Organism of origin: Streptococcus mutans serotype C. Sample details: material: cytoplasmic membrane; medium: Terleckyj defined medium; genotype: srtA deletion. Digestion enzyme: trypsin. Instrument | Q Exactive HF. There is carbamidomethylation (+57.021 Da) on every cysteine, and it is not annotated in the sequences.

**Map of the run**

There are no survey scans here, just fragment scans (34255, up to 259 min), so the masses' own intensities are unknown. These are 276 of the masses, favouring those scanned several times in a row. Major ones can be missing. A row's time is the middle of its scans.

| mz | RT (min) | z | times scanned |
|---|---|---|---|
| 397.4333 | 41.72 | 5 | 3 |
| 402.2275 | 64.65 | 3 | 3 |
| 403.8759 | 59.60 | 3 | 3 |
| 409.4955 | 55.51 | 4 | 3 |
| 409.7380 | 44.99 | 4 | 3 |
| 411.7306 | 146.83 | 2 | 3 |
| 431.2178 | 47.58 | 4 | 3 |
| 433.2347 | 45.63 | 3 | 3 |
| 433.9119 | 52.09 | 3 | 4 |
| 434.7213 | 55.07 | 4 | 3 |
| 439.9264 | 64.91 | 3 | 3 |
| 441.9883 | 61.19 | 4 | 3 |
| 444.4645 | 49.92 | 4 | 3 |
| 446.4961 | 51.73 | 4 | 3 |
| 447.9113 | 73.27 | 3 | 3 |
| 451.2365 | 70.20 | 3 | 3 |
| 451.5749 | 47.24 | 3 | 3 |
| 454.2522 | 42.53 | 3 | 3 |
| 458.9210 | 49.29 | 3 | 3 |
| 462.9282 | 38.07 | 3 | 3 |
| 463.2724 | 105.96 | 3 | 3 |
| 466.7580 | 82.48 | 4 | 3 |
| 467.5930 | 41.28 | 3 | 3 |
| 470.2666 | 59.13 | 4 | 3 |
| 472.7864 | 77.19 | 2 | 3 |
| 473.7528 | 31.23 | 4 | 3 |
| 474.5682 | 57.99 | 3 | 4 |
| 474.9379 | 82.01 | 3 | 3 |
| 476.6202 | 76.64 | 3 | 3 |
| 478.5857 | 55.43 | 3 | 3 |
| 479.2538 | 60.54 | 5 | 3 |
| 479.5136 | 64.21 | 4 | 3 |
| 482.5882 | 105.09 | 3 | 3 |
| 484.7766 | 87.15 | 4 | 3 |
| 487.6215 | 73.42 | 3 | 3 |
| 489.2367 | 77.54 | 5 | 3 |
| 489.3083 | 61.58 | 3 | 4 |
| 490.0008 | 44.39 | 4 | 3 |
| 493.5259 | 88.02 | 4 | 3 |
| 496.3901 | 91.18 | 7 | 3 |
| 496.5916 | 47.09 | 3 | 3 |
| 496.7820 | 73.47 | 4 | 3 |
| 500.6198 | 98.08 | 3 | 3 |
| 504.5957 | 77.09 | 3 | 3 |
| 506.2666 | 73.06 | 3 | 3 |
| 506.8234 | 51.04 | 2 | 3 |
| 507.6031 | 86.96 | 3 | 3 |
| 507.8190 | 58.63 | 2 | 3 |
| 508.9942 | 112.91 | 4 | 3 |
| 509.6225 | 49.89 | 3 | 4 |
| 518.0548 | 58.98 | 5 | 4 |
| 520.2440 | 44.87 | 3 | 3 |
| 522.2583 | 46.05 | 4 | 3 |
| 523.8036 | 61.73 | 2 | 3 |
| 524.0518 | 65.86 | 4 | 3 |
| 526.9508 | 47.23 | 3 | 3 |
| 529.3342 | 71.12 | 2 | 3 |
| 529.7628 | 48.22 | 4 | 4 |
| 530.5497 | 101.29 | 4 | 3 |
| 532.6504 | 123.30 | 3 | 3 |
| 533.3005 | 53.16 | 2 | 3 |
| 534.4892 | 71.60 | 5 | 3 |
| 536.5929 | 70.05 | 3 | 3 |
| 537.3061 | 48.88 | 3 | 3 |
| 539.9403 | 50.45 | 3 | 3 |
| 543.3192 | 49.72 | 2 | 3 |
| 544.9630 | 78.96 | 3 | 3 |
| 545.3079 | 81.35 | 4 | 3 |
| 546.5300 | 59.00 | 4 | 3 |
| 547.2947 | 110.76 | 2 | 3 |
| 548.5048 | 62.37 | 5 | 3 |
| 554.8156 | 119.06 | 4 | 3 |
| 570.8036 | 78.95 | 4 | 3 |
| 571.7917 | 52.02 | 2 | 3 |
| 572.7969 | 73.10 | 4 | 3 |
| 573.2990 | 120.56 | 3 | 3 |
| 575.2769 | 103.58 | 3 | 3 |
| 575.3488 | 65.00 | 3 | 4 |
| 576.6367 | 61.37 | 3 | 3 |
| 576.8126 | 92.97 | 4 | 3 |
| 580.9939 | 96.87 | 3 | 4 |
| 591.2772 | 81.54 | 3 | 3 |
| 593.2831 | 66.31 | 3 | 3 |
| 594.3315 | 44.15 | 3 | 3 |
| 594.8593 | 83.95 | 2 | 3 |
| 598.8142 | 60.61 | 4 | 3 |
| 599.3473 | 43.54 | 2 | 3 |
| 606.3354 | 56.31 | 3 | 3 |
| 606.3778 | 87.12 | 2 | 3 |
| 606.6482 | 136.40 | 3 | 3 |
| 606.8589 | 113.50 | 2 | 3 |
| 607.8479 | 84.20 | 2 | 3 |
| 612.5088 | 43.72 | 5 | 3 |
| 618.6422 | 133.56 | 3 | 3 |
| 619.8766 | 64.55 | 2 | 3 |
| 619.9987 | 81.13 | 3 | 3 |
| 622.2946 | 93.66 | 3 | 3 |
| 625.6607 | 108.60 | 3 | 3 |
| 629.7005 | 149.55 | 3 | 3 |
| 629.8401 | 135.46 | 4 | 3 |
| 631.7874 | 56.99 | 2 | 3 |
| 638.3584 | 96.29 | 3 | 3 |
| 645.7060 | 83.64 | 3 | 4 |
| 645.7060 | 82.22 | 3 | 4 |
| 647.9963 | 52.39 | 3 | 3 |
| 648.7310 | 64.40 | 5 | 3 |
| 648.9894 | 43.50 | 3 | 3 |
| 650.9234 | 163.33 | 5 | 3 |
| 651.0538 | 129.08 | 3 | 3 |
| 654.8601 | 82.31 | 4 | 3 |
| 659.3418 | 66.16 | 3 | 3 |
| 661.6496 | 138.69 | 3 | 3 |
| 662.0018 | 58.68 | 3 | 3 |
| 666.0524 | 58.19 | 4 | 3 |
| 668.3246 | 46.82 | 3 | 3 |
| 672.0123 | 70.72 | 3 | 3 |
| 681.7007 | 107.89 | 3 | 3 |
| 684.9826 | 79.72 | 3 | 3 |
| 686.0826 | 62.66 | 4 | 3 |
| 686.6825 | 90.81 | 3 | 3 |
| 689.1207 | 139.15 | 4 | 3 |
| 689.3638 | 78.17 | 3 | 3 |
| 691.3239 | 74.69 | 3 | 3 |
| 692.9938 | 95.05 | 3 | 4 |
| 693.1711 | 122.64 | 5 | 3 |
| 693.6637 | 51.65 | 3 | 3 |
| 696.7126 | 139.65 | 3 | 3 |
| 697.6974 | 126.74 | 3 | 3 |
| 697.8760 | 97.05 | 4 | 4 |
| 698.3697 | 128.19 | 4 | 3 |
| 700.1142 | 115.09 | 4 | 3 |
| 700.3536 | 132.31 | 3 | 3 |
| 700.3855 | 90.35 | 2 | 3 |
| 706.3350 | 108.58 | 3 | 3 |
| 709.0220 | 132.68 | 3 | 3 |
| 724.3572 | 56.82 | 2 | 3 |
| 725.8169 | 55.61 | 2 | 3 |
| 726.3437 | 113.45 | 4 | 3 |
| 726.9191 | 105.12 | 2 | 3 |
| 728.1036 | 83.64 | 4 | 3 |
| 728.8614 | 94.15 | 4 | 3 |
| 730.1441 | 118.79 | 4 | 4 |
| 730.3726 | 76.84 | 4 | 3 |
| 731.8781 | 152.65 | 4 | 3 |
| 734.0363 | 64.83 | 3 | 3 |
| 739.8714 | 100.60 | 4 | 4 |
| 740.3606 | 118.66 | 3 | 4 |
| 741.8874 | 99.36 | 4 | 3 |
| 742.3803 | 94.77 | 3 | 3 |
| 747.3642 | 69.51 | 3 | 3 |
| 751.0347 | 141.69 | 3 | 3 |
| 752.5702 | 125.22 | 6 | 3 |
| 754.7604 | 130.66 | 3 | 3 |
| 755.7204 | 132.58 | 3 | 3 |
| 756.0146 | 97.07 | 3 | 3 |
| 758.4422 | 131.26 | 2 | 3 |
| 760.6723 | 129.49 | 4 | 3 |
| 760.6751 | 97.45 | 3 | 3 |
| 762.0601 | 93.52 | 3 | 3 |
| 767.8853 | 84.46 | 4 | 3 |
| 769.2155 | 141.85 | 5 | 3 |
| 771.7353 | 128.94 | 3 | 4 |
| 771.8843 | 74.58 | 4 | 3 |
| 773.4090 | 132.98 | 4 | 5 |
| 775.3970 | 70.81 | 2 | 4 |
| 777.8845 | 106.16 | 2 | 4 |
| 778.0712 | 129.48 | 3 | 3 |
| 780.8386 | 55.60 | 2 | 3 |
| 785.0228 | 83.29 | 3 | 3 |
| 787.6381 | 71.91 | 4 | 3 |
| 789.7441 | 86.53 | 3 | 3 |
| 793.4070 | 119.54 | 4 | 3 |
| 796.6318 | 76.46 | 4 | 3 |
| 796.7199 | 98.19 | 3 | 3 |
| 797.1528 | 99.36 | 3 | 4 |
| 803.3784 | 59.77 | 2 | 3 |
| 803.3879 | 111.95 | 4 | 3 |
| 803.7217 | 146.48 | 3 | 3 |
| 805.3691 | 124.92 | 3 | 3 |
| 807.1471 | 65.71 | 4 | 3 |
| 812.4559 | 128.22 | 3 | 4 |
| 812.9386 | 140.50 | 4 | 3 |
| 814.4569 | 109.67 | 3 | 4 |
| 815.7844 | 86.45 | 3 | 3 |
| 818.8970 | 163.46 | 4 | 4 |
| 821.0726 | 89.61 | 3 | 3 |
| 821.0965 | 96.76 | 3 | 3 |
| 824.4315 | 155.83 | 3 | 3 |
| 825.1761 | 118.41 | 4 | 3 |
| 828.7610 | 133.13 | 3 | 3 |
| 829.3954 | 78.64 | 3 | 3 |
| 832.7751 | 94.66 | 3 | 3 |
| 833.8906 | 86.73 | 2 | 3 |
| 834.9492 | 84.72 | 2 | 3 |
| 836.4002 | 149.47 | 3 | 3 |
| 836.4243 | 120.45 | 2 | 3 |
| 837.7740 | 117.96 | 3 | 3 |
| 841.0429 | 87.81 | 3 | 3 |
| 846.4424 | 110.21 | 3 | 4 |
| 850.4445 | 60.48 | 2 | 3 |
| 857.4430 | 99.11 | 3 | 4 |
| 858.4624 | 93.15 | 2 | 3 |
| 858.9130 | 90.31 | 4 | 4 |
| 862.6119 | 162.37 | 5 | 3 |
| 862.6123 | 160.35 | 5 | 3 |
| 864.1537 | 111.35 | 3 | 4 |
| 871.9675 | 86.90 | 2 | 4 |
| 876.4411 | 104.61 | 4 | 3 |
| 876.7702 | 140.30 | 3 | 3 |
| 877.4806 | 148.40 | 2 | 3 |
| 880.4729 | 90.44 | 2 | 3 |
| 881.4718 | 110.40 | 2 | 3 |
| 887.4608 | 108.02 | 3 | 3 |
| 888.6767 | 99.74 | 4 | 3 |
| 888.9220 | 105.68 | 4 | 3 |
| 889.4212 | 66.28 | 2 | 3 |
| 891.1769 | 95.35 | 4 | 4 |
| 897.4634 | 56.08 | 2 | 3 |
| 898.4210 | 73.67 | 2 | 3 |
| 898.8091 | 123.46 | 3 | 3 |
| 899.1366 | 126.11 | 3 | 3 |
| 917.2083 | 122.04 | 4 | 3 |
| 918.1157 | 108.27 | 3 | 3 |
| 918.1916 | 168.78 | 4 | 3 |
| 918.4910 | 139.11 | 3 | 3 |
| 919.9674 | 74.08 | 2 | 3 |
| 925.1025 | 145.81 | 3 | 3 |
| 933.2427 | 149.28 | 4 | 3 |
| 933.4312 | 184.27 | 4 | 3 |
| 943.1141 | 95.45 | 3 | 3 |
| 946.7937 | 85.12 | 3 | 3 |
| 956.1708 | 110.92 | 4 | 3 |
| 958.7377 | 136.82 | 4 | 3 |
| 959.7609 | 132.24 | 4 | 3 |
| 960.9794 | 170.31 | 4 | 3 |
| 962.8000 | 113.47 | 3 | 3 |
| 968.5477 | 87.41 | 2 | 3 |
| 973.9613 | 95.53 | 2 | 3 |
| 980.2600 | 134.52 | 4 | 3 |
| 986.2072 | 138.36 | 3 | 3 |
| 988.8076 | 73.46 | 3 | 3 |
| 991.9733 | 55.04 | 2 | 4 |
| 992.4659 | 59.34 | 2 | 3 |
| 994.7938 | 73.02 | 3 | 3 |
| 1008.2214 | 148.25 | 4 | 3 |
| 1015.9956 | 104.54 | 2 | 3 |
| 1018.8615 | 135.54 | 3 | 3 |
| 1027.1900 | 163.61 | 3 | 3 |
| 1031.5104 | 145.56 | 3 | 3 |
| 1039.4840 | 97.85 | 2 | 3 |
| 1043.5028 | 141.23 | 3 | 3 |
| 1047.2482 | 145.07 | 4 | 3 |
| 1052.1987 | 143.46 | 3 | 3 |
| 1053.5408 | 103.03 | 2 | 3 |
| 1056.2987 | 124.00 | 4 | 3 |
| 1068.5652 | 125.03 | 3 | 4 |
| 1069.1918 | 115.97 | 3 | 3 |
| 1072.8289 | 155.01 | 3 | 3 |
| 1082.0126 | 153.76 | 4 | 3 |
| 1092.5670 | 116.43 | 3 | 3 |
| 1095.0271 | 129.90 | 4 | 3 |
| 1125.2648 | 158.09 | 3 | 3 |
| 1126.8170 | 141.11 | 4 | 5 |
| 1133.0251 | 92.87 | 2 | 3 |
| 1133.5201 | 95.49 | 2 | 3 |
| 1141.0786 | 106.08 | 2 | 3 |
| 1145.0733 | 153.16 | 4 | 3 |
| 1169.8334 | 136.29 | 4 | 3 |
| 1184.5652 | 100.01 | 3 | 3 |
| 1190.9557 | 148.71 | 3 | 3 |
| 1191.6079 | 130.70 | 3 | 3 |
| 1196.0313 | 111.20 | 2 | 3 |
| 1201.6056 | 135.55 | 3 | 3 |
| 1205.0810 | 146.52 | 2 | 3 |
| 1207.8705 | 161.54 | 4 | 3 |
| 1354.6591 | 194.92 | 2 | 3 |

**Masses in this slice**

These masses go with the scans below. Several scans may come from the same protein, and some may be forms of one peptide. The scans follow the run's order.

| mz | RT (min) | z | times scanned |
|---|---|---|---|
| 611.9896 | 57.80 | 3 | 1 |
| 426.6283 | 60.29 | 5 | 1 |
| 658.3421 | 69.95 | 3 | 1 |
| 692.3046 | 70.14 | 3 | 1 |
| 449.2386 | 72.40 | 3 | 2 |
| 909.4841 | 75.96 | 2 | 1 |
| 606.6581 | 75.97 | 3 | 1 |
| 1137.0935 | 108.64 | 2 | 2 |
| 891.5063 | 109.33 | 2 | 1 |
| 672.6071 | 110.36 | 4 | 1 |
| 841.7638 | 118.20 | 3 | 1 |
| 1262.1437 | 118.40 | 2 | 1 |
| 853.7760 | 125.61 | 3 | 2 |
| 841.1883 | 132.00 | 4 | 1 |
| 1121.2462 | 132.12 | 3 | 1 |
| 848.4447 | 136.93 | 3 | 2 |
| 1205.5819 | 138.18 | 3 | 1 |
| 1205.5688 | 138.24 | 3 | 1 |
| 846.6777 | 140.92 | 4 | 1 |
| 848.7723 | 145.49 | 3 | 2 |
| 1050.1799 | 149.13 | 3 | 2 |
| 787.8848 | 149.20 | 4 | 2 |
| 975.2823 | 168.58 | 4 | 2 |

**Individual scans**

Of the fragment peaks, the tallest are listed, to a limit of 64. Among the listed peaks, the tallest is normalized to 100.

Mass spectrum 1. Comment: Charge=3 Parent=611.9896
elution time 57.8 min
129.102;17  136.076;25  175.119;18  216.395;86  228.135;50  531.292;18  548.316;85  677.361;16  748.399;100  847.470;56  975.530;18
Annotated peaks: 175.119 = y1, 548.316 = y4, 677.361 = y5, 748.399 = y6, 847.470 = y7, 975.530 = y8, 228.135 = b2, 531.292 = y4-NH3, 136.076 = imm. Y
Putative peptide: VQTAIAM(ox)QQVAEPYIR
Posterior probability: 90%
Protein: Uridylate kinase (pyrH, Q8DSY1)

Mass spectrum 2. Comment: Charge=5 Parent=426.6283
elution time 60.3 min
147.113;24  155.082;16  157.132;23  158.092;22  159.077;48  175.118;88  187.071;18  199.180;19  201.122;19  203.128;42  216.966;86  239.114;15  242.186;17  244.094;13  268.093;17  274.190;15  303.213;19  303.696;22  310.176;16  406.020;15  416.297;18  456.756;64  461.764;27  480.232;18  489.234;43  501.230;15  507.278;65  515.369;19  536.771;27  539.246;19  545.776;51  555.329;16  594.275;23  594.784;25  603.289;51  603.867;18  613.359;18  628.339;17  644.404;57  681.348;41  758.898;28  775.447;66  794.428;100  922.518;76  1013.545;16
Annotated peaks: 175.118 = y1, 303.213 = y2, 416.297 = y3, 515.369 = y4, 644.404 = y5, 775.447 = y6, 456.756 = y7++, 1013.545 = y8, 507.278 = y8++, 628.339 = y10++, 758.898 = y12++, 158.092 = a2
Putative peptide: NADAIKFNELTHMEVLKR
Posterior probability: 99%
Protein: Uridylate kinase (pyrH, Q8DSY1)

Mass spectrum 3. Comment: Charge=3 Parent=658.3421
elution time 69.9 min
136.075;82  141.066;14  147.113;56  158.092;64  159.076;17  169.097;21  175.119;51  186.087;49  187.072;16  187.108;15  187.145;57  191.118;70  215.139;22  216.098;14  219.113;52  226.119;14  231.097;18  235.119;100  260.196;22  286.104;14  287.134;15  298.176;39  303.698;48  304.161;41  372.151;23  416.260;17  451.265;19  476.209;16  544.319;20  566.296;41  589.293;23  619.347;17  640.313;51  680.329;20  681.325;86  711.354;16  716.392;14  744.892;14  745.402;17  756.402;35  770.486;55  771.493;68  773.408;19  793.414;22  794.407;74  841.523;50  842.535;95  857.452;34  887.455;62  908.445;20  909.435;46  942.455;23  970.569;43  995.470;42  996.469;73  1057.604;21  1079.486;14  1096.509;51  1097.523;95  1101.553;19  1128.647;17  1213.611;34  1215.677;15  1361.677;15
Relative to scan 2, this peptide measures about 156.10 Da lighter. Shifted by that mass: scan 2's y2 to 147.113 (y1 here), y3 to 260.196 (y2 here), y6 to 619.347 (y5 here), y8 to 857.452 (y7 here).
Annotated peaks: 147.113 = y1, 260.196 = y2, 619.347 = y5, 756.402 = y6, 857.452 = y7, 1213.611 = y10, 744.892 = y12++, 186.087 = b2, 372.151 = b4, 158.092 = a2
Putative peptide: NADAIKFNELTHMEVLK
Posterior probability: 90%
Protein: Uridylate kinase (pyrH, Q8DSY1)
Likely also present: VSASQAILQGLAR/2 at m/z 657.38, with 175.119 = y1, 187.108 = b2, 416.260 = y4, 544.319 = y5, 770.486 = y7, 841.523 = y8

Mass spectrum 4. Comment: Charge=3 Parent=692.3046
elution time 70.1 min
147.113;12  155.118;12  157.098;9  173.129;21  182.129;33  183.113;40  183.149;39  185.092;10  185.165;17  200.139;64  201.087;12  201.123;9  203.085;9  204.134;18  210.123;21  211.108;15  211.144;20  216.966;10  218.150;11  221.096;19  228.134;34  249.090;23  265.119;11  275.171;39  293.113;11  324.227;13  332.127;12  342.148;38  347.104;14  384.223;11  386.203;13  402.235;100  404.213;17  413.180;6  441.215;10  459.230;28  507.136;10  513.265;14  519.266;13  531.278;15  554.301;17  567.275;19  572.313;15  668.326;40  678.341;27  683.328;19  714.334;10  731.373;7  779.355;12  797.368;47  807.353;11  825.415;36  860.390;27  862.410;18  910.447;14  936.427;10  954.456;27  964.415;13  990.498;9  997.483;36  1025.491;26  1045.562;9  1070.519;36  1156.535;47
Annotated peaks: 147.113 = y1, 204.134 = y2, 275.171 = y3, 404.213 = y4, 567.275 = y5, 668.326 = y6, 797.368 = y7, 910.447 = y8, 997.483 = y9, 249.090 = b2, 459.230 = b4, 572.313 = b5, 386.203 = y4-H2O, 779.355 = y7-H2O, 185.092 = b2-CH4SO, 441.215 = b4-H2O, 554.301 = b5-H2O, 714.334 = b6-H2O, 221.096 = a2, 324.227 = internal-PIL, 347.104 = internal-CGE, 507.136 = internal-CCGE
Putative peptide: M(ox)TPILCCGESLETYEAGK
Posterior probability: 90%
Protein: Triosephosphate isomerase (tpiA, P72484)
Likely also present: QVMAEFFEPSAK/2 at m/z 692.34, with 218.150 = y2, 228.134 = b2, 402.235 = y4, 531.278 = y5, 678.341 = y6, 825.415 = y7, 954.456 = y8, 1025.491 = y9, 1156.535 = y10

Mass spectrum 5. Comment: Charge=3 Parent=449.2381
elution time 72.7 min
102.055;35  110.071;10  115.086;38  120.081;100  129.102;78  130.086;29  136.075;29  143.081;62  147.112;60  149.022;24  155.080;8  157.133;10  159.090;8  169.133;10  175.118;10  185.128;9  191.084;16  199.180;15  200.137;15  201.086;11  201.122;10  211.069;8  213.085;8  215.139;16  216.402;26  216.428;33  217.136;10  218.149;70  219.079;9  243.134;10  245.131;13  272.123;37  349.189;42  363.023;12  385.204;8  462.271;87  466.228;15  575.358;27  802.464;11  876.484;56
Annotated peaks: 147.112 = y1, 218.149 = y2, 349.189 = y3, 462.271 = y4, 575.358 = y5, 143.081 = b2, 272.123 = b3, 385.204 = b4, 129.102 = y1-H2O, 130.086 = y1-NH3, 200.137 = y2-H2O, 201.122 = y2-NH3, 115.086 = a2, 157.133 = internal-AI-CO, 185.128 = internal-AI, 201.086 = internal-AE, 215.139 = internal-EI-CO, 217.136 = internal-LM-CO, 243.134 = internal-EI, 245.131 = internal-LM, 102.055 = imm. E
Putative peptide: AAEIEADAILMAK
Posterior probability: 99%
Protein: Uridylate kinase (pyrH, Q8DSY1)

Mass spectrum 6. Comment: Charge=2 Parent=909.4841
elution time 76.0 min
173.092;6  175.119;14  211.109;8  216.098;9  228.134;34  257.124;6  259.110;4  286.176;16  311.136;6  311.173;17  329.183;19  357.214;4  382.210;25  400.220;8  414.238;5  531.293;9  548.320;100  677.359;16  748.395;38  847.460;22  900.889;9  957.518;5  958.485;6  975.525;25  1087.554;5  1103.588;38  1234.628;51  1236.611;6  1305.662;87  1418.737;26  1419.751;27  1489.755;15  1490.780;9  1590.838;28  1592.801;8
Relative to scan 1, this peptide measures about 15.99 Da lighter. The peaks in common include that scan's b2, y1, y4, y5, y6, y7 and y8.
Annotated peaks: 175.119 = y1, 548.320 = y4, 677.359 = y5, 748.395 = y6, 847.460 = y7, 975.525 = y8, 1103.588 = y9, 1234.628 = y10, 1305.662 = y11, 1418.737 = y12, 1489.755 = y13, 1590.838 = y14, 228.134 = b2, 329.183 = b3, 400.220 = b4, 531.293 = y4-NH3, 957.518 = y8-H2O, 958.485 = y8-NH3, 211.109 = b2-NH3, 311.173 = b3-H2O, 382.210 = b4-H2O, 173.092 = internal-TA, 257.124 = internal-QQ, 286.176 = internal-TAI, 357.214 = internal-TAIA, 414.238 = internal-QTAI, 1419.751 = y12 isotope
Putative peptide: VQTAIAMQQVAEPYIR
Posterior probability: 99%
Protein: Uridylate kinase (pyrH, Q8DSY1)

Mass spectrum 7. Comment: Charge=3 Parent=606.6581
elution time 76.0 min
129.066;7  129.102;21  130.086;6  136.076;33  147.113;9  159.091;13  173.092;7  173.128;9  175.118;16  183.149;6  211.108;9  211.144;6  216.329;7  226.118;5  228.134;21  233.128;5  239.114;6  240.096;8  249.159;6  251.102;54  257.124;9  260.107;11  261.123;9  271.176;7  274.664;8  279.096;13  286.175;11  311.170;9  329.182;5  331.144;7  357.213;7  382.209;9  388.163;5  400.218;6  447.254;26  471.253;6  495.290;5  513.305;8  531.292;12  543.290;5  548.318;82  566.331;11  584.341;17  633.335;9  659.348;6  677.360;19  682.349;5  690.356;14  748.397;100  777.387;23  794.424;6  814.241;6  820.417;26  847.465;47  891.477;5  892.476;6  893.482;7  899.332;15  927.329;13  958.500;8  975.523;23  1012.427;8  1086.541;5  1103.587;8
Same neutral mass as scan 6, in a different charge state and at about the same time. The peaks in common include scan 6's b4, y1, y4, y5, y6, y7, y8 and y9.
Annotated peaks: 175.118 = y1, 548.318 = y4, 274.664 = y4++, 677.360 = y5, 748.397 = y6, 847.465 = y7, 975.523 = y8, 1103.587 = y9, 228.134 = b2, 329.182 = b3, 400.218 = b4, 513.305 = b5, 584.341 = b6, 271.176 = y2-NH3, 531.292 = y4-NH3, 659.348 = y5-H2O, 958.500 = y8-NH3, 543.290 = y9-H2O++, 211.108 = b2-NH3, 311.170 = b3-H2O, 382.209 = b4-H2O, 495.290 = b5-H2O, 566.331 = b6-H2O, 173.092 = internal-TA, 233.128 = internal-PY-CO, 257.124 = internal-QQ, 260.107 = internal-MQ, 261.123 = internal-PY, 286.175 = internal-TAI, 331.144 = internal-AMQ, 357.213 = internal-TAIA, 388.163 = internal-MQQ, 136.076 = imm. Y
Putative peptide: VQTAIAMQQVAEPYIR
Posterior probability: 99%
Protein: Uridylate kinase (pyrH, Q8DSY1)

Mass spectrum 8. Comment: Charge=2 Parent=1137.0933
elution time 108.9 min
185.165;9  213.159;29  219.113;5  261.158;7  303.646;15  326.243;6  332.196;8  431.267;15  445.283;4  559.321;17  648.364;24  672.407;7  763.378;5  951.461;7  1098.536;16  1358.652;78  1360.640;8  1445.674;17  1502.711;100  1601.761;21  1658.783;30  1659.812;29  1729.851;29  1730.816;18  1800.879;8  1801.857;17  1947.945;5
Annotated peaks: 648.364 = y6, 951.461 = y9, 1098.536 = y10, 1358.652 = y12, 1445.674 = y13, 1502.711 = y14, 1601.761 = y15, 1658.783 = y16, 1729.851 = y17, 1800.879 = y18, 1947.945 = y19, 213.159 = b2, 326.243 = b3, 672.407 = b7, 185.165 = a2, 219.113 = internal-FA, 261.158 = internal-IF, 332.196 = internal-IFA, 431.267 = internal-VIFA
Putative peptide: IVIFAAGVGSPYFSTDTTSALR
Posterior probability: 99%
Protein: Uridylate kinase (pyrH, Q8DSY1)

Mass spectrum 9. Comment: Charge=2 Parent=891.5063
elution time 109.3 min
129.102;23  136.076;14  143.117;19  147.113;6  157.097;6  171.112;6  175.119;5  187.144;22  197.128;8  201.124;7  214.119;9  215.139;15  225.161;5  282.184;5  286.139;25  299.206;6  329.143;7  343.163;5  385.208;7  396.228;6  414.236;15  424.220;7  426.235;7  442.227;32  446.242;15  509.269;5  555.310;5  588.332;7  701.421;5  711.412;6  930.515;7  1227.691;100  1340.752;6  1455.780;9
Annotated peaks: 147.113 = y1, 588.332 = y5, 701.421 = y6, 930.515 = y8, 1227.691 = y11, 1340.752 = y12, 1455.780 = y13, 157.097 = b2, 214.119 = b3, 442.227 = b5, 555.310 = b6, 424.220 = b5-H2O, 129.102 = a2, 414.236 = a5, 143.117 = internal-GI-CO, 171.112 = internal-GI, 187.144 = internal-TI-CO, 197.128 = internal-TI-H2O, 201.124 = internal-TV, 215.139 = internal-TI, 286.139 = internal-GID, 329.143 = internal-AQE, 385.208 = internal-VGID, 426.235 = internal-PTVQ
Putative peptide: GVGIDIPTVQTIAQEIK
Posterior probability: 99%
Protein: Uridylate kinase (pyrH, Q8DSY1)

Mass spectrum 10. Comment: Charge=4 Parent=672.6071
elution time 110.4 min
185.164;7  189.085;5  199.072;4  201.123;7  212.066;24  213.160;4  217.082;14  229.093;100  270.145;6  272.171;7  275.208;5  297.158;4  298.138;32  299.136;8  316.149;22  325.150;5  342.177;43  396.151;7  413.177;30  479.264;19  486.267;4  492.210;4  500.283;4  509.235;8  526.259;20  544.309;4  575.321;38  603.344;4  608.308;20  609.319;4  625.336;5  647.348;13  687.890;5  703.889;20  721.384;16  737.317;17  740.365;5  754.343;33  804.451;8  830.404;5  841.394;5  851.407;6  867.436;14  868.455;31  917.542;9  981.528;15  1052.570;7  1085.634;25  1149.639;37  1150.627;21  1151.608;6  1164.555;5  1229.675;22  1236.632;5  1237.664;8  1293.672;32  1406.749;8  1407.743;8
Annotated peaks: 275.208 = y2, 479.264 = y4, 608.308 = y5, 721.384 = y6, 868.455 = y7, 981.528 = y8, 1052.570 = y9, 1149.639 = y10, 575.321 = y10++, 1293.672 = y12, 647.348 = y12++, 1406.749 = y13, 703.889 = y13++, 229.093 = b2, 342.177 = b3, 526.259 = b5, 754.343 = b7, 867.436 = b8, 544.309 = y5-CH4SO, 917.542 = y8-CH4SO, 1085.634 = y10-CH4SO, 212.066 = b2-NH3, 325.150 = b3-NH3, 509.235 = b5-NH3, 737.317 = b7-NH3, 1164.555 = b11-H2O, 185.164 = internal-LV-CO, 189.085 = internal-DT-CO, 199.072 = internal-DT-H2O, 201.123 = internal-TV, 213.160 = internal-LV, 217.082 = internal-DT, 298.138 = internal-VDT-H2O, 299.136 = internal-PSN, 316.149 = internal-VDT, 413.177 = internal-PSNN, 1407.743 = y13 isotope
Putative peptide: NNIPSNNLVDTVIGSPALFLEGM(ox)KK
Posterior probability: 99%
Protein: Triosephosphate isomerase (tpiA, P72484)

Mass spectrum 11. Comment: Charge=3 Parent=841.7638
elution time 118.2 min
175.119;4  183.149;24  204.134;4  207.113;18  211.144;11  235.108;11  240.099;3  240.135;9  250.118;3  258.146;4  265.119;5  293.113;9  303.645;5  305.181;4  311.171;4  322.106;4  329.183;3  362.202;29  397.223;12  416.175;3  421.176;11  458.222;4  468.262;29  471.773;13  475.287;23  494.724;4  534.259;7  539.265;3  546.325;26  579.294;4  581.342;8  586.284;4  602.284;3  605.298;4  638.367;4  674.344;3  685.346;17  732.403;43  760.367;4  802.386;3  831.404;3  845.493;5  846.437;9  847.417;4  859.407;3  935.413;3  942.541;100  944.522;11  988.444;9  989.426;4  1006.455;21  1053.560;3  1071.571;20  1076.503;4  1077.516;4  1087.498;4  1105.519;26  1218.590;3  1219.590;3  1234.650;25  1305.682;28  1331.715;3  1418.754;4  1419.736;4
Annotated peaks: 204.134 = y2, 305.181 = y3, 362.202 = y4, 475.287 = y5, 546.325 = y6, 732.403 = y7, 845.493 = y8, 942.541 = y9, 471.773 = y9++, 1071.571 = y10, 1234.650 = y11, 1305.682 = y12, 1418.754 = y13, 258.146 = b3, 329.183 = b4, 458.222 = b5, 586.284 = b6, 685.346 = b7, 859.407 = b9, 1006.455 = b10, 1105.519 = b11, 1218.590 = b12, 1053.560 = y10-H2O, 240.135 = b3-H2O, 311.171 = b4-H2O, 988.444 = b10-H2O, 989.426 = b10-NH3, 1087.498 = b11-H2O, 183.149 = internal-PI-CO, 207.113 = internal-AY-CO, 211.144 = internal-PI, 235.108 = internal-AY, 265.119 = internal-YE-CO, 293.113 = internal-YE, 322.106 = internal-SSM(ox), 397.223 = internal-PIW, 416.175 = internal-SAEQ, 421.176 = internal-VSSM(ox), 468.262 = internal-PIWA, 581.342 = internal-PIWAI, 638.367 = internal-PIWAIG, 1219.590 = b12 isotope
Putative peptide: GLSAEQVSSM(ox)VIAYEPIWAIGTGK
Posterior probability: 99%
Protein: Triosephosphate isomerase (tpiA, P72484)

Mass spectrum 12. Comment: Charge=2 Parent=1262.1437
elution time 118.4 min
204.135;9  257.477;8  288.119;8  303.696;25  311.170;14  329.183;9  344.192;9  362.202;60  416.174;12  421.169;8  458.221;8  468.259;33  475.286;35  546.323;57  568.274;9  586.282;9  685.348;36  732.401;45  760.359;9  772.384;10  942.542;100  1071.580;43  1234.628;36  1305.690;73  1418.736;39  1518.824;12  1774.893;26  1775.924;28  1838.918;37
Same neutral mass as scan 11, at another charge and at about the same time. Shared peaks include that scan's y4, y5, y6, y7, y9, y10, y11 and y12.
Annotated peaks: 204.135 = y2, 362.202 = y4, 475.286 = y5, 546.323 = y6, 732.401 = y7, 942.542 = y9, 1071.580 = y10, 1234.628 = y11, 1305.690 = y12, 1838.918 = y17, 329.183 = b4, 458.221 = b5, 586.282 = b6, 685.348 = b7, 772.384 = b8, 344.192 = y4-H2O, 311.170 = b4-H2O, 568.274 = b6-H2O, 288.119 = internal-SAE, 416.174 = internal-SAEQ, 468.259 = internal-PIWA
Putative peptide: GLSAEQVSSM(ox)VIAYEPIWAIGTGK
Posterior probability: 99%
Protein: Triosephosphate isomerase (tpiA, P72484)

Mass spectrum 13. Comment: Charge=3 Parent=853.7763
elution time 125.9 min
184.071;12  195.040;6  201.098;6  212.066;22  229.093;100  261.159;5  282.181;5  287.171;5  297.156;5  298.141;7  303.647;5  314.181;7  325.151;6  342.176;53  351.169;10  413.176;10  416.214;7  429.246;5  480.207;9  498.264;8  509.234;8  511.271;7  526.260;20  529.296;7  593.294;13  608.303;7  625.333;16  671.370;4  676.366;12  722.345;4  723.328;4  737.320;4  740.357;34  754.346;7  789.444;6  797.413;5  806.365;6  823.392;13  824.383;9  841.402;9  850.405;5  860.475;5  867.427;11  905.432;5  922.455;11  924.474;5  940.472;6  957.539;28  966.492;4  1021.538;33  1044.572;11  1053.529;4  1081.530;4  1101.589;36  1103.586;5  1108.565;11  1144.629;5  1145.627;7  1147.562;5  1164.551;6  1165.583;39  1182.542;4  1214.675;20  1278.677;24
Compared with scan 10, the neutral mass is about 128.09 Da lighter. Shared peaks include that scan's b2, b3, b5, b7 and b8. Moved by the same mass: that scan's y4 to 351.169 (y3 here), y5 to 480.207 (y4 here), y6 to 593.294 (y5 here), y7 to 740.357 (y6 here), y9 to 924.474 (y8 here).
Annotated peaks: 351.169 = y3, 480.207 = y4, 593.294 = y5, 297.156 = y5++, 740.357 = y6, 924.474 = y8, 1021.538 = y9, 511.271 = y9++, 1108.565 = y10, 1165.583 = y11, 1278.677 = y12, 797.413 = y15++, 229.093 = b2, 342.176 = b3, 526.260 = b5, 754.346 = b7, 867.427 = b8, 966.492 = b9, 1081.530 = b10, 287.171 = y3-CH4SO, 416.214 = y4-CH4SO, 529.296 = y5-CH4SO, 676.366 = y6-CH4SO, 722.345 = y6-H2O, 723.328 = y6-NH3, 789.444 = y7-CH4SO, 957.539 = y9-CH4SO, 1044.572 = y10-CH4SO, 1101.589 = y11-CH4SO, 1147.562 = y11-H2O, 1214.675 = y12-CH4SO, 212.066 = b2-NH3, 325.151 = b3-NH3, 509.234 = b5-NH3, 737.320 = b7-NH3, 850.405 = b8-NH3, 1164.551 = b11-H2O, 201.098 = a2, 314.181 = a3, 498.264 = a5, 1053.529 = a10, 261.159 = internal-LF, 282.181 = internal-PAL, 413.176 = internal-PSNN, 429.246 = internal-PALF, 625.333 = internal-PSNNLV, 671.370 = internal-PALFLE
Putative peptide: NNIPSNNLVDTVIGSPALFLEGM(ox)K
Posterior probability: 99%
Protein: Triosephosphate isomerase (tpiA, P72484)

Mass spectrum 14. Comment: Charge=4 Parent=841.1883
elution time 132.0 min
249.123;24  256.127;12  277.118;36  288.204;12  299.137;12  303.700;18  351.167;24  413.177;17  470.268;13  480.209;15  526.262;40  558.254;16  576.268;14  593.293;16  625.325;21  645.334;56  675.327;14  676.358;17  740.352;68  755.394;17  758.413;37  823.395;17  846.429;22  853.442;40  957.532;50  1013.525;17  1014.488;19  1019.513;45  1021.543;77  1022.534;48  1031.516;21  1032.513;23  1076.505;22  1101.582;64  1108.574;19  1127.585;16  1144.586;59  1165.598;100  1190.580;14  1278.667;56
Against scan 13, the neutral mass is about 802.42 Da heavier. Shared peaks include that scan's y3, y4, y5, y6, y9, y10, y11 and y12. Shifted by that mass: scan 13's b2 to 1031.516 (b9 here), b3 to 1144.586 (b10 here).
Annotated peaks: 351.167 = y3, 480.209 = y4, 593.293 = y5, 740.352 = y6, 853.442 = y7, 1021.543 = y9, 1108.574 = y10, 1165.598 = y11, 1278.667 = y12, 277.118 = b2, 576.268 = b5, 675.327 = b6, 1031.516 = b9, 1144.586 = b10, 1127.585 = b21++, 957.532 = y9-CH4SO, 1101.582 = y11-CH4SO, 558.254 = b5-H2O, 1013.525 = b9-H2O, 1014.488 = b9-NH3, 249.123 = a2, 256.127 = internal-SPA, 413.177 = internal-PSNN, 470.268 = internal-KNNI, 526.262 = internal-PSNNL, 625.325 = internal-PSNNLV, 1032.513 = b9 isotope
Putative peptide: EFIDAVKNNIPSNNLVDTVIGSPALFLEGM(ox)K
Posterior probability: 90%
Protein: Triosephosphate isomerase (tpiA, P72484)

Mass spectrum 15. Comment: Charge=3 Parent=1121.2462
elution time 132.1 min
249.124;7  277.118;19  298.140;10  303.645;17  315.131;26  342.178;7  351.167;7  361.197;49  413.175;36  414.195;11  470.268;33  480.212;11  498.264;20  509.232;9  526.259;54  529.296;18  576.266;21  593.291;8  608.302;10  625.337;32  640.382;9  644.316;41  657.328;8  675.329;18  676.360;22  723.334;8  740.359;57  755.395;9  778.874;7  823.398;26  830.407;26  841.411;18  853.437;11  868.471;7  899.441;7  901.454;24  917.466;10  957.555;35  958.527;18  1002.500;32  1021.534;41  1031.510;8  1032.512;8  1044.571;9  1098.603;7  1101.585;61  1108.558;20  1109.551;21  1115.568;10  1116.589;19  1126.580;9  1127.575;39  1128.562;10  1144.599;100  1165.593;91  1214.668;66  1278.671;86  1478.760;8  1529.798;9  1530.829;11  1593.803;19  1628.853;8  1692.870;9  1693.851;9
The same neutral mass as scan 14, in a different charge state and at about the same time. Shared peaks include scan 14's y4, y5, y6, y7, y9, y10, y11 and y12.
Annotated peaks: 351.167 = y3, 480.212 = y4, 593.291 = y5, 740.359 = y6, 853.437 = y7, 1021.534 = y9, 1108.558 = y10, 1165.593 = y11, 1278.671 = y12, 1478.760 = y14, 1593.803 = y15, 1692.870 = y16, 1109.551 = y21++, 277.118 = b2, 576.266 = b5, 675.329 = b6, 917.466 = b8, 1031.510 = b9, 1144.599 = b10, 778.874 = b14++, 1127.575 = b21++, 529.296 = y5-CH4SO, 676.360 = y6-CH4SO, 723.334 = y6-NH3, 1044.571 = y10-CH4SO, 1101.585 = y11-CH4SO, 1214.668 = y12-CH4SO, 657.328 = b6-H2O, 899.441 = b8-H2O, 1126.580 = b10-H2O, 249.124 = a2, 1116.589 = a10, 1115.568 = parent-NH3+++, 413.175 = internal-PSNN, 470.268 = internal-KNNI, 526.259 = internal-PSNNL, 1032.512 = b9 isotope
Putative peptide: EFIDAVKNNIPSNNLVDTVIGSPALFLEGM(ox)K
Posterior probability: 98%
Protein: Triosephosphate isomerase (tpiA, P72484)

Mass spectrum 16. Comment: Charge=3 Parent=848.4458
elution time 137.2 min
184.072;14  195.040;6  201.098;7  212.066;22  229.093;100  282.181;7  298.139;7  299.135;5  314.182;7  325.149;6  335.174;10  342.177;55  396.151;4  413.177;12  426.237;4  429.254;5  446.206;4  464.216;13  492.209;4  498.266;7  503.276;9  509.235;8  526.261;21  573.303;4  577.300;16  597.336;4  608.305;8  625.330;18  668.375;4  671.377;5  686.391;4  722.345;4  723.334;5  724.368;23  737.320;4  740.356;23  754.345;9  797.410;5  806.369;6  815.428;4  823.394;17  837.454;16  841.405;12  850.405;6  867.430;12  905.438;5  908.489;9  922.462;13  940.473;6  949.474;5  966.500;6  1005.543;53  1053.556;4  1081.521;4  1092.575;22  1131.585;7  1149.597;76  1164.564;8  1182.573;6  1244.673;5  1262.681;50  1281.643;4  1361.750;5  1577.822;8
Relative to scan 13, the neutral mass is about 15.99 Da lighter. Recurring here: scan 13's b2, b3, b5, b7, b8, b9 and b10. Moved by the same mass: that scan's y3 to 335.174, y4 to 464.216, y5 to 577.300, y6 to 724.368, y8 to 908.489.
Annotated peaks: 335.174 = y3, 464.216 = y4, 577.300 = y5, 724.368 = y6, 837.454 = y7, 908.489 = y8, 1005.543 = y9, 503.276 = y9++, 1092.575 = y10, 1149.597 = y11, 1262.681 = y12, 1361.750 = y13, 1577.822 = y15, 229.093 = b2, 342.177 = b3, 526.261 = b5, 754.345 = b7, 867.430 = b8, 966.500 = b9, 1081.521 = b10, 1182.573 = b11, 1281.643 = b12, 446.206 = y4-H2O, 1131.585 = y11-H2O, 1244.673 = y12-H2O, 212.066 = b2-NH3, 325.149 = b3-NH3, 509.235 = b5-NH3, 737.320 = b7-NH3, 850.405 = b8-NH3, 949.474 = b9-NH3, 1164.564 = b11-H2O, 201.098 = a2, 314.182 = a3, 498.266 = a5, 282.181 = internal-PAL, 299.135 = internal-PSN, 413.177 = internal-PSNN, 625.330 = internal-PSNNLV, 671.377 = internal-PALFLE
Putative peptide: NNIPSNNLVDTVIGSPALFLEGMK
Posterior probability: 99%
Protein: Triosephosphate isomerase (tpiA, P72484)

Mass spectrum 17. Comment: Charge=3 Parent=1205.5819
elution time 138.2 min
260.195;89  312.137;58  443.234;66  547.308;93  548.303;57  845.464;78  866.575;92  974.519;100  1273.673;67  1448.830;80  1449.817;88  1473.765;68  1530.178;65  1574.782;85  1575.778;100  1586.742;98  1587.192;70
Annotated peaks: 260.195 = y2, 547.308 = y5, 845.464 = y8, 974.519 = y9, 1273.673 = y11, 1473.765 = y13, 1574.782 = y14, 1530.178 = y27++, 1586.742 = y28++, 443.234 = b4, 312.137 = b3-H2O, 1575.778 = y14 isotope
Putative peptide: MTPILCCGESLETYEAGKTAEWIEGQITADLK
Posterior probability: 90%
Protein: Triosephosphate isomerase (tpiA, P72484)

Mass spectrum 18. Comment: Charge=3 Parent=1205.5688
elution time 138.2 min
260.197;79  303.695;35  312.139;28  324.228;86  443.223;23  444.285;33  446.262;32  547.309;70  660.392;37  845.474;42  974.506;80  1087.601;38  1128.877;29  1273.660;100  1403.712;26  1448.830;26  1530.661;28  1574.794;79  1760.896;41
Same precursor as scan 17 and at about the same time. The peaks in common include that scan's y2, y5, y8, y9 and y14.
Annotated peaks: 260.197 = y2, 446.262 = y4, 547.309 = y5, 660.392 = y6, 845.474 = y8, 974.506 = y9, 1087.601 = y10, 1574.794 = y14, 312.139 = b3-H2O, 324.228 = internal-PIL
Putative peptide: MTPILCCGESLETYEAGKTAEWIEGQITADLK
Posterior probability: 90%
Protein: Triosephosphate isomerase (tpiA, P72484)

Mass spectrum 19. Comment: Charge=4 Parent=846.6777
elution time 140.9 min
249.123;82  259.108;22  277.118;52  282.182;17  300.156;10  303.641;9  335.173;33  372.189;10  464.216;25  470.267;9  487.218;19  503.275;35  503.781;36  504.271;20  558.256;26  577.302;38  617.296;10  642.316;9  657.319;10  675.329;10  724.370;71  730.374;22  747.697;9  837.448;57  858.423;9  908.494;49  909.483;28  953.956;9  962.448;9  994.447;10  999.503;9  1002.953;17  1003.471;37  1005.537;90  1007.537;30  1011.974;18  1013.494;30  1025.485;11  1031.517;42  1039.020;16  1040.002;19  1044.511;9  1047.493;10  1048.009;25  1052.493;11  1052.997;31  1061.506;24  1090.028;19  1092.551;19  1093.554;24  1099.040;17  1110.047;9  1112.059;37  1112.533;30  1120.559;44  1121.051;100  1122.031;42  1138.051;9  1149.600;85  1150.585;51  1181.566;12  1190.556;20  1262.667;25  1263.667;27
Annotated peaks: 335.173 = y3, 464.216 = y4, 577.302 = y5, 724.370 = y6, 837.448 = y7, 908.494 = y8, 1005.537 = y9, 503.275 = y9++, 1149.600 = y11, 1262.667 = y12, 1120.559 = y21++, 277.118 = b2, 675.329 = b6, 1031.517 = b9, 1011.974 = b18++, 1061.506 = b19++, 259.108 = b2-H2O, 372.189 = b3-H2O, 487.218 = b4-H2O, 558.256 = b5-H2O, 657.319 = b6-H2O, 1013.494 = b9-H2O, 1002.953 = b18-H2O++, 1003.471 = b18-NH3++, 1052.493 = b19-H2O++, 1052.997 = b19-NH3++, 1138.051 = b21-NH3++, 1181.566 = b22-NH3++, 249.123 = a2, 282.182 = internal-PAL, 300.156 = internal-IDA, 503.781 = y9++ isotope, 1121.051 = y21++ isotope, 1263.667 = y12 isotope
Putative peptide: EFIDAVKNNIPSNNLVDTVIGSPALFLEGMK, carrying a calcium ion in place of two protons (+37.947 Da) at an undetermined site
Posterior probability: 40%
Protein: Triosephosphate isomerase (tpiA, P72484), if the peptide is right

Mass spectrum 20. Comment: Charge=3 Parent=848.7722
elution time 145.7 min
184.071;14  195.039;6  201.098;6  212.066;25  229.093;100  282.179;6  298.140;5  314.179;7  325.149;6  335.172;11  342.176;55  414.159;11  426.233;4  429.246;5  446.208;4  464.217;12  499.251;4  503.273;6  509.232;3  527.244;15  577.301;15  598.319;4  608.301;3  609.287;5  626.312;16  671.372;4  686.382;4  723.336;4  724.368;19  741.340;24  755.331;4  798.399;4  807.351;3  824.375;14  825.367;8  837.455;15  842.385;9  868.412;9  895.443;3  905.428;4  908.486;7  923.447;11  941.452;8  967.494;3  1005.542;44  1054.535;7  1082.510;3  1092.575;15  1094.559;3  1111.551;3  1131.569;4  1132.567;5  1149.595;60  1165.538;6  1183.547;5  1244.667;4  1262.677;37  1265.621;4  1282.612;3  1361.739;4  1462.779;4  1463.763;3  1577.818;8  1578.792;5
Relative to scan 16, this peptide measures about 0.98 Da heavier. Shared peaks include scan 16's y8, y9, y9++, y10, y11, y12, y13 and y15. Shifted by that mass: scan 16's b7 to 755.331, b8 to 868.412, b10 to 1082.510, b11 to 1183.547, b12 to 1282.612.
Annotated peaks: 335.172 = y3, 464.217 = y4, 577.301 = y5, 724.368 = y6, 837.455 = y7, 908.486 = y8, 1005.542 = y9, 503.273 = y9++, 1092.575 = y10, 1149.595 = y11, 1262.677 = y12, 1361.739 = y13, 1462.779 = y14, 1577.818 = y15, 229.093 = b2, 342.176 = b3, 755.331 = b7, 868.412 = b8, 1082.510 = b10, 1183.547 = b11, 1282.612 = b12, 446.208 = y4-H2O, 1132.567 = y11-NH3, 1244.667 = y12-H2O, 212.066 = b2-NH3, 325.149 = b3-NH3, 509.232 = b5-NH3, 1165.538 = b11-H2O, 201.098 = a2, 314.179 = a3, 282.179 = internal-PAL, 414.159 = internal-PSNN(deam), 429.246 = internal-PALF, 527.244 = internal-PSNN(deam)L, 626.312 = internal-PSNN(deam)LV, 671.372 = internal-PALFLE
Putative peptide: NNIPSNN(deam)LVDTVIGSPALFLEGMK
Posterior probability: 50%
Could also be: NNIPSN(deam)NLVDTVIGSPALFLEGMK, 35%
Protein: Triosephosphate isomerase (tpiA, P72484)

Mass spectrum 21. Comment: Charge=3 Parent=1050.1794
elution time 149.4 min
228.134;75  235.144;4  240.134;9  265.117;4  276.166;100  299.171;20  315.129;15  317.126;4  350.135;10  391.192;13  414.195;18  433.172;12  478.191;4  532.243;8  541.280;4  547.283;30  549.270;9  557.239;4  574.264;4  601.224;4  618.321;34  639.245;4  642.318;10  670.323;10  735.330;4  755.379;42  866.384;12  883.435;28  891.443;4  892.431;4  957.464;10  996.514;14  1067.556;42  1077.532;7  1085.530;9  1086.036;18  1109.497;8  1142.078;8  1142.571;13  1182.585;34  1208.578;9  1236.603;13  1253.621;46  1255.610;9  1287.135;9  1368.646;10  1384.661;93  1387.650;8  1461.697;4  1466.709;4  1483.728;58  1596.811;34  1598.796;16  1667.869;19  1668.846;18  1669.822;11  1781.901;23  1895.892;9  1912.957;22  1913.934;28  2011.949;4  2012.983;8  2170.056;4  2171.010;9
Annotated peaks: 276.166 = y2, 391.192 = y3, 547.283 = y5, 618.321 = y6, 755.379 = y7, 883.435 = y8, 996.514 = y9, 1067.556 = y10, 1182.585 = y11, 1253.621 = y12, 1384.661 = y13, 1483.728 = y14, 1596.811 = y15, 1667.869 = y16, 1781.901 = y17, 891.443 = y17++, 2170.056 = y21, 1085.530 = y21++, 1142.078 = y22++, 228.134 = b2, 299.171 = b3, 414.195 = b4, 735.330 = b7, 1236.603 = b12, 1895.892 = b18, 1466.709 = y14-NH3, 265.117 = internal-YT, 315.129 = internal-QAD, 317.126 = internal-MNA, 350.135 = internal-ADY, 478.191 = internal-QADY, 1086.036 = y21++ isotope, 1142.571 = y22++ isotope
Putative peptide: VQADYTGMLGTVMNALVMADALQHAGVDTR
Posterior probability: 99%
Protein: Uridylate kinase (pyrH, Q8DSY1)

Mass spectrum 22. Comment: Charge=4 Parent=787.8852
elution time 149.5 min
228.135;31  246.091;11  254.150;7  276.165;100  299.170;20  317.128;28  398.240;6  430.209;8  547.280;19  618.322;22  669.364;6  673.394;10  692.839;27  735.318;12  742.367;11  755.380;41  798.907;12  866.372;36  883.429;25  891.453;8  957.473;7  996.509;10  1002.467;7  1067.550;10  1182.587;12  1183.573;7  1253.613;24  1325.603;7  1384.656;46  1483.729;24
The same neutral mass as scan 21, at another charge and at about the same time. Shared peaks include scan 21's y8, y9, y10, y11, y12, y13, y14 and y17++.
Annotated peaks: 276.165 = y2, 547.280 = y5, 618.322 = y6, 755.380 = y7, 883.429 = y8, 996.509 = y9, 1067.550 = y10, 1182.587 = y11, 1253.613 = y12, 1384.656 = y13, 692.839 = y13++, 1483.729 = y14, 742.367 = y14++, 798.907 = y15++, 891.453 = y17++, 228.135 = b2, 299.170 = b3, 735.318 = b7, 866.372 = b8, 246.091 = internal-MN, 317.128 = internal-MNA, 398.240 = internal-NALV, 430.209 = internal-MNAL
Putative peptide: VQADYTGMLGTVMNALVMADALQHAGVDTR
Posterior probability: 99%
Protein: Uridylate kinase (pyrH, Q8DSY1)

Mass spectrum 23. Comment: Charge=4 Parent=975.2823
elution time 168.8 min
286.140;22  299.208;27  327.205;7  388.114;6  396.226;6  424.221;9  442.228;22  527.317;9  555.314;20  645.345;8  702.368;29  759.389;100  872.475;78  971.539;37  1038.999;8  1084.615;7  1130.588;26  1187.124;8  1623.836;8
Annotated peaks: 645.345 = y5, 702.368 = y6, 759.389 = y7, 872.475 = y8, 971.539 = y9, 1084.615 = y10, 327.205 = b4, 442.228 = b5, 555.314 = b6, 424.221 = b5-H2O, 299.208 = a4, 527.317 = a6, 286.140 = internal-GID
Putative peptide: GVGIDIPTVQTIAQEIKEVHDSGIEIALVIGGGNLWR
Posterior probability: 90%
Protein: Uridylate kinase (pyrH, Q8DSY1)

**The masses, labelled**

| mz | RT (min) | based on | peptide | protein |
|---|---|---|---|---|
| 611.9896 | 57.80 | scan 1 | VQTAIAM(ox)QQVAEPYIR | pyrH |
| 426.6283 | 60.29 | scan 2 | NADAIKFNELTHMEVLKR | pyrH |
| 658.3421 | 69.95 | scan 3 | NADAIKFNELTHMEVLK | pyrH |
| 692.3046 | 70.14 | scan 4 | M(ox)TPILCCGESLETYEAGK | tpiA |
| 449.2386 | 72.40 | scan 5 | AAEIEADAILMAK | pyrH |
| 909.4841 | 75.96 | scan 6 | VQTAIAMQQVAEPYIR | pyrH |
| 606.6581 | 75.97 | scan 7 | VQTAIAMQQVAEPYIR | pyrH |
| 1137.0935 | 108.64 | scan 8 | IVIFAAGVGSPYFSTDTTSALR | pyrH |
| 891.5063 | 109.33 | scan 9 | GVGIDIPTVQTIAQEIK | pyrH |
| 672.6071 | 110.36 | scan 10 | NNIPSNNLVDTVIGSPALFLEGM(ox)KK | tpiA |
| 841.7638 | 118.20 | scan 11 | GLSAEQVSSM(ox)VIAYEPIWAIGTGK | tpiA |
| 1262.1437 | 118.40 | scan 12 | GLSAEQVSSM(ox)VIAYEPIWAIGTGK | tpiA |
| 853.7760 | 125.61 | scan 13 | NNIPSNNLVDTVIGSPALFLEGM(ox)K | tpiA |
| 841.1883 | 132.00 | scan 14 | EFIDAVKNNIPSNNLVDTVIGSPALFLEGM(ox)K | tpiA |
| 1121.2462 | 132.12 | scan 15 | EFIDAVKNNIPSNNLVDTVIGSPALFLEGM(ox)K | tpiA |
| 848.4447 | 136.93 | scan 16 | NNIPSNNLVDTVIGSPALFLEGMK | tpiA |
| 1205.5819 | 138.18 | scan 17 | MTPILCCGESLETYEAGKTAEWIEGQITADLK | tpiA |
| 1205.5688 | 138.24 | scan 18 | MTPILCCGESLETYEAGKTAEWIEGQITADLK | tpiA |
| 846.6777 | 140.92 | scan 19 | EFIDAVKNNIPSNNLVDTVIGSPALFLEGMK and a calcium ion in place of two protons (+37.947 Da), position not fixed by the fragments (only a guess) | tpiA, if the peptide is right |
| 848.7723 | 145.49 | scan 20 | NNIPSNN(deam)LVDTVIGSPALFLEGMK (site uncertain) | tpiA |
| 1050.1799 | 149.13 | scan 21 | VQADYTGMLGTVMNALVMADALQHAGVDTR | pyrH |
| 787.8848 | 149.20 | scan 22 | VQADYTGMLGTVMNALVMADALQHAGVDTR | pyrH |
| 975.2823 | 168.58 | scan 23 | GVGIDIPTVQTIAQEIKEVHDSGIEIALVIGGGNLWR | pyrH |

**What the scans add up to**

- Scans 1, 2, 3, 5, 6, 7, 8, 9, 21, 22 and 23: 8 peptides of Uridylate kinase (pyrH, Q8DSY1). These scans cover residues 23-59, 71-116, 128-162 and 176-193 of its 245 residues.
- Scans 4, 10, 11, 12, 13, 14, 15, 16, 17, 18 and 20: 6 peptides of Triosephosphate isomerase (tpiA, P72484). These scans cover residues 22-53 and 122-177 of its 252 residues. Scan 19 may belong here too.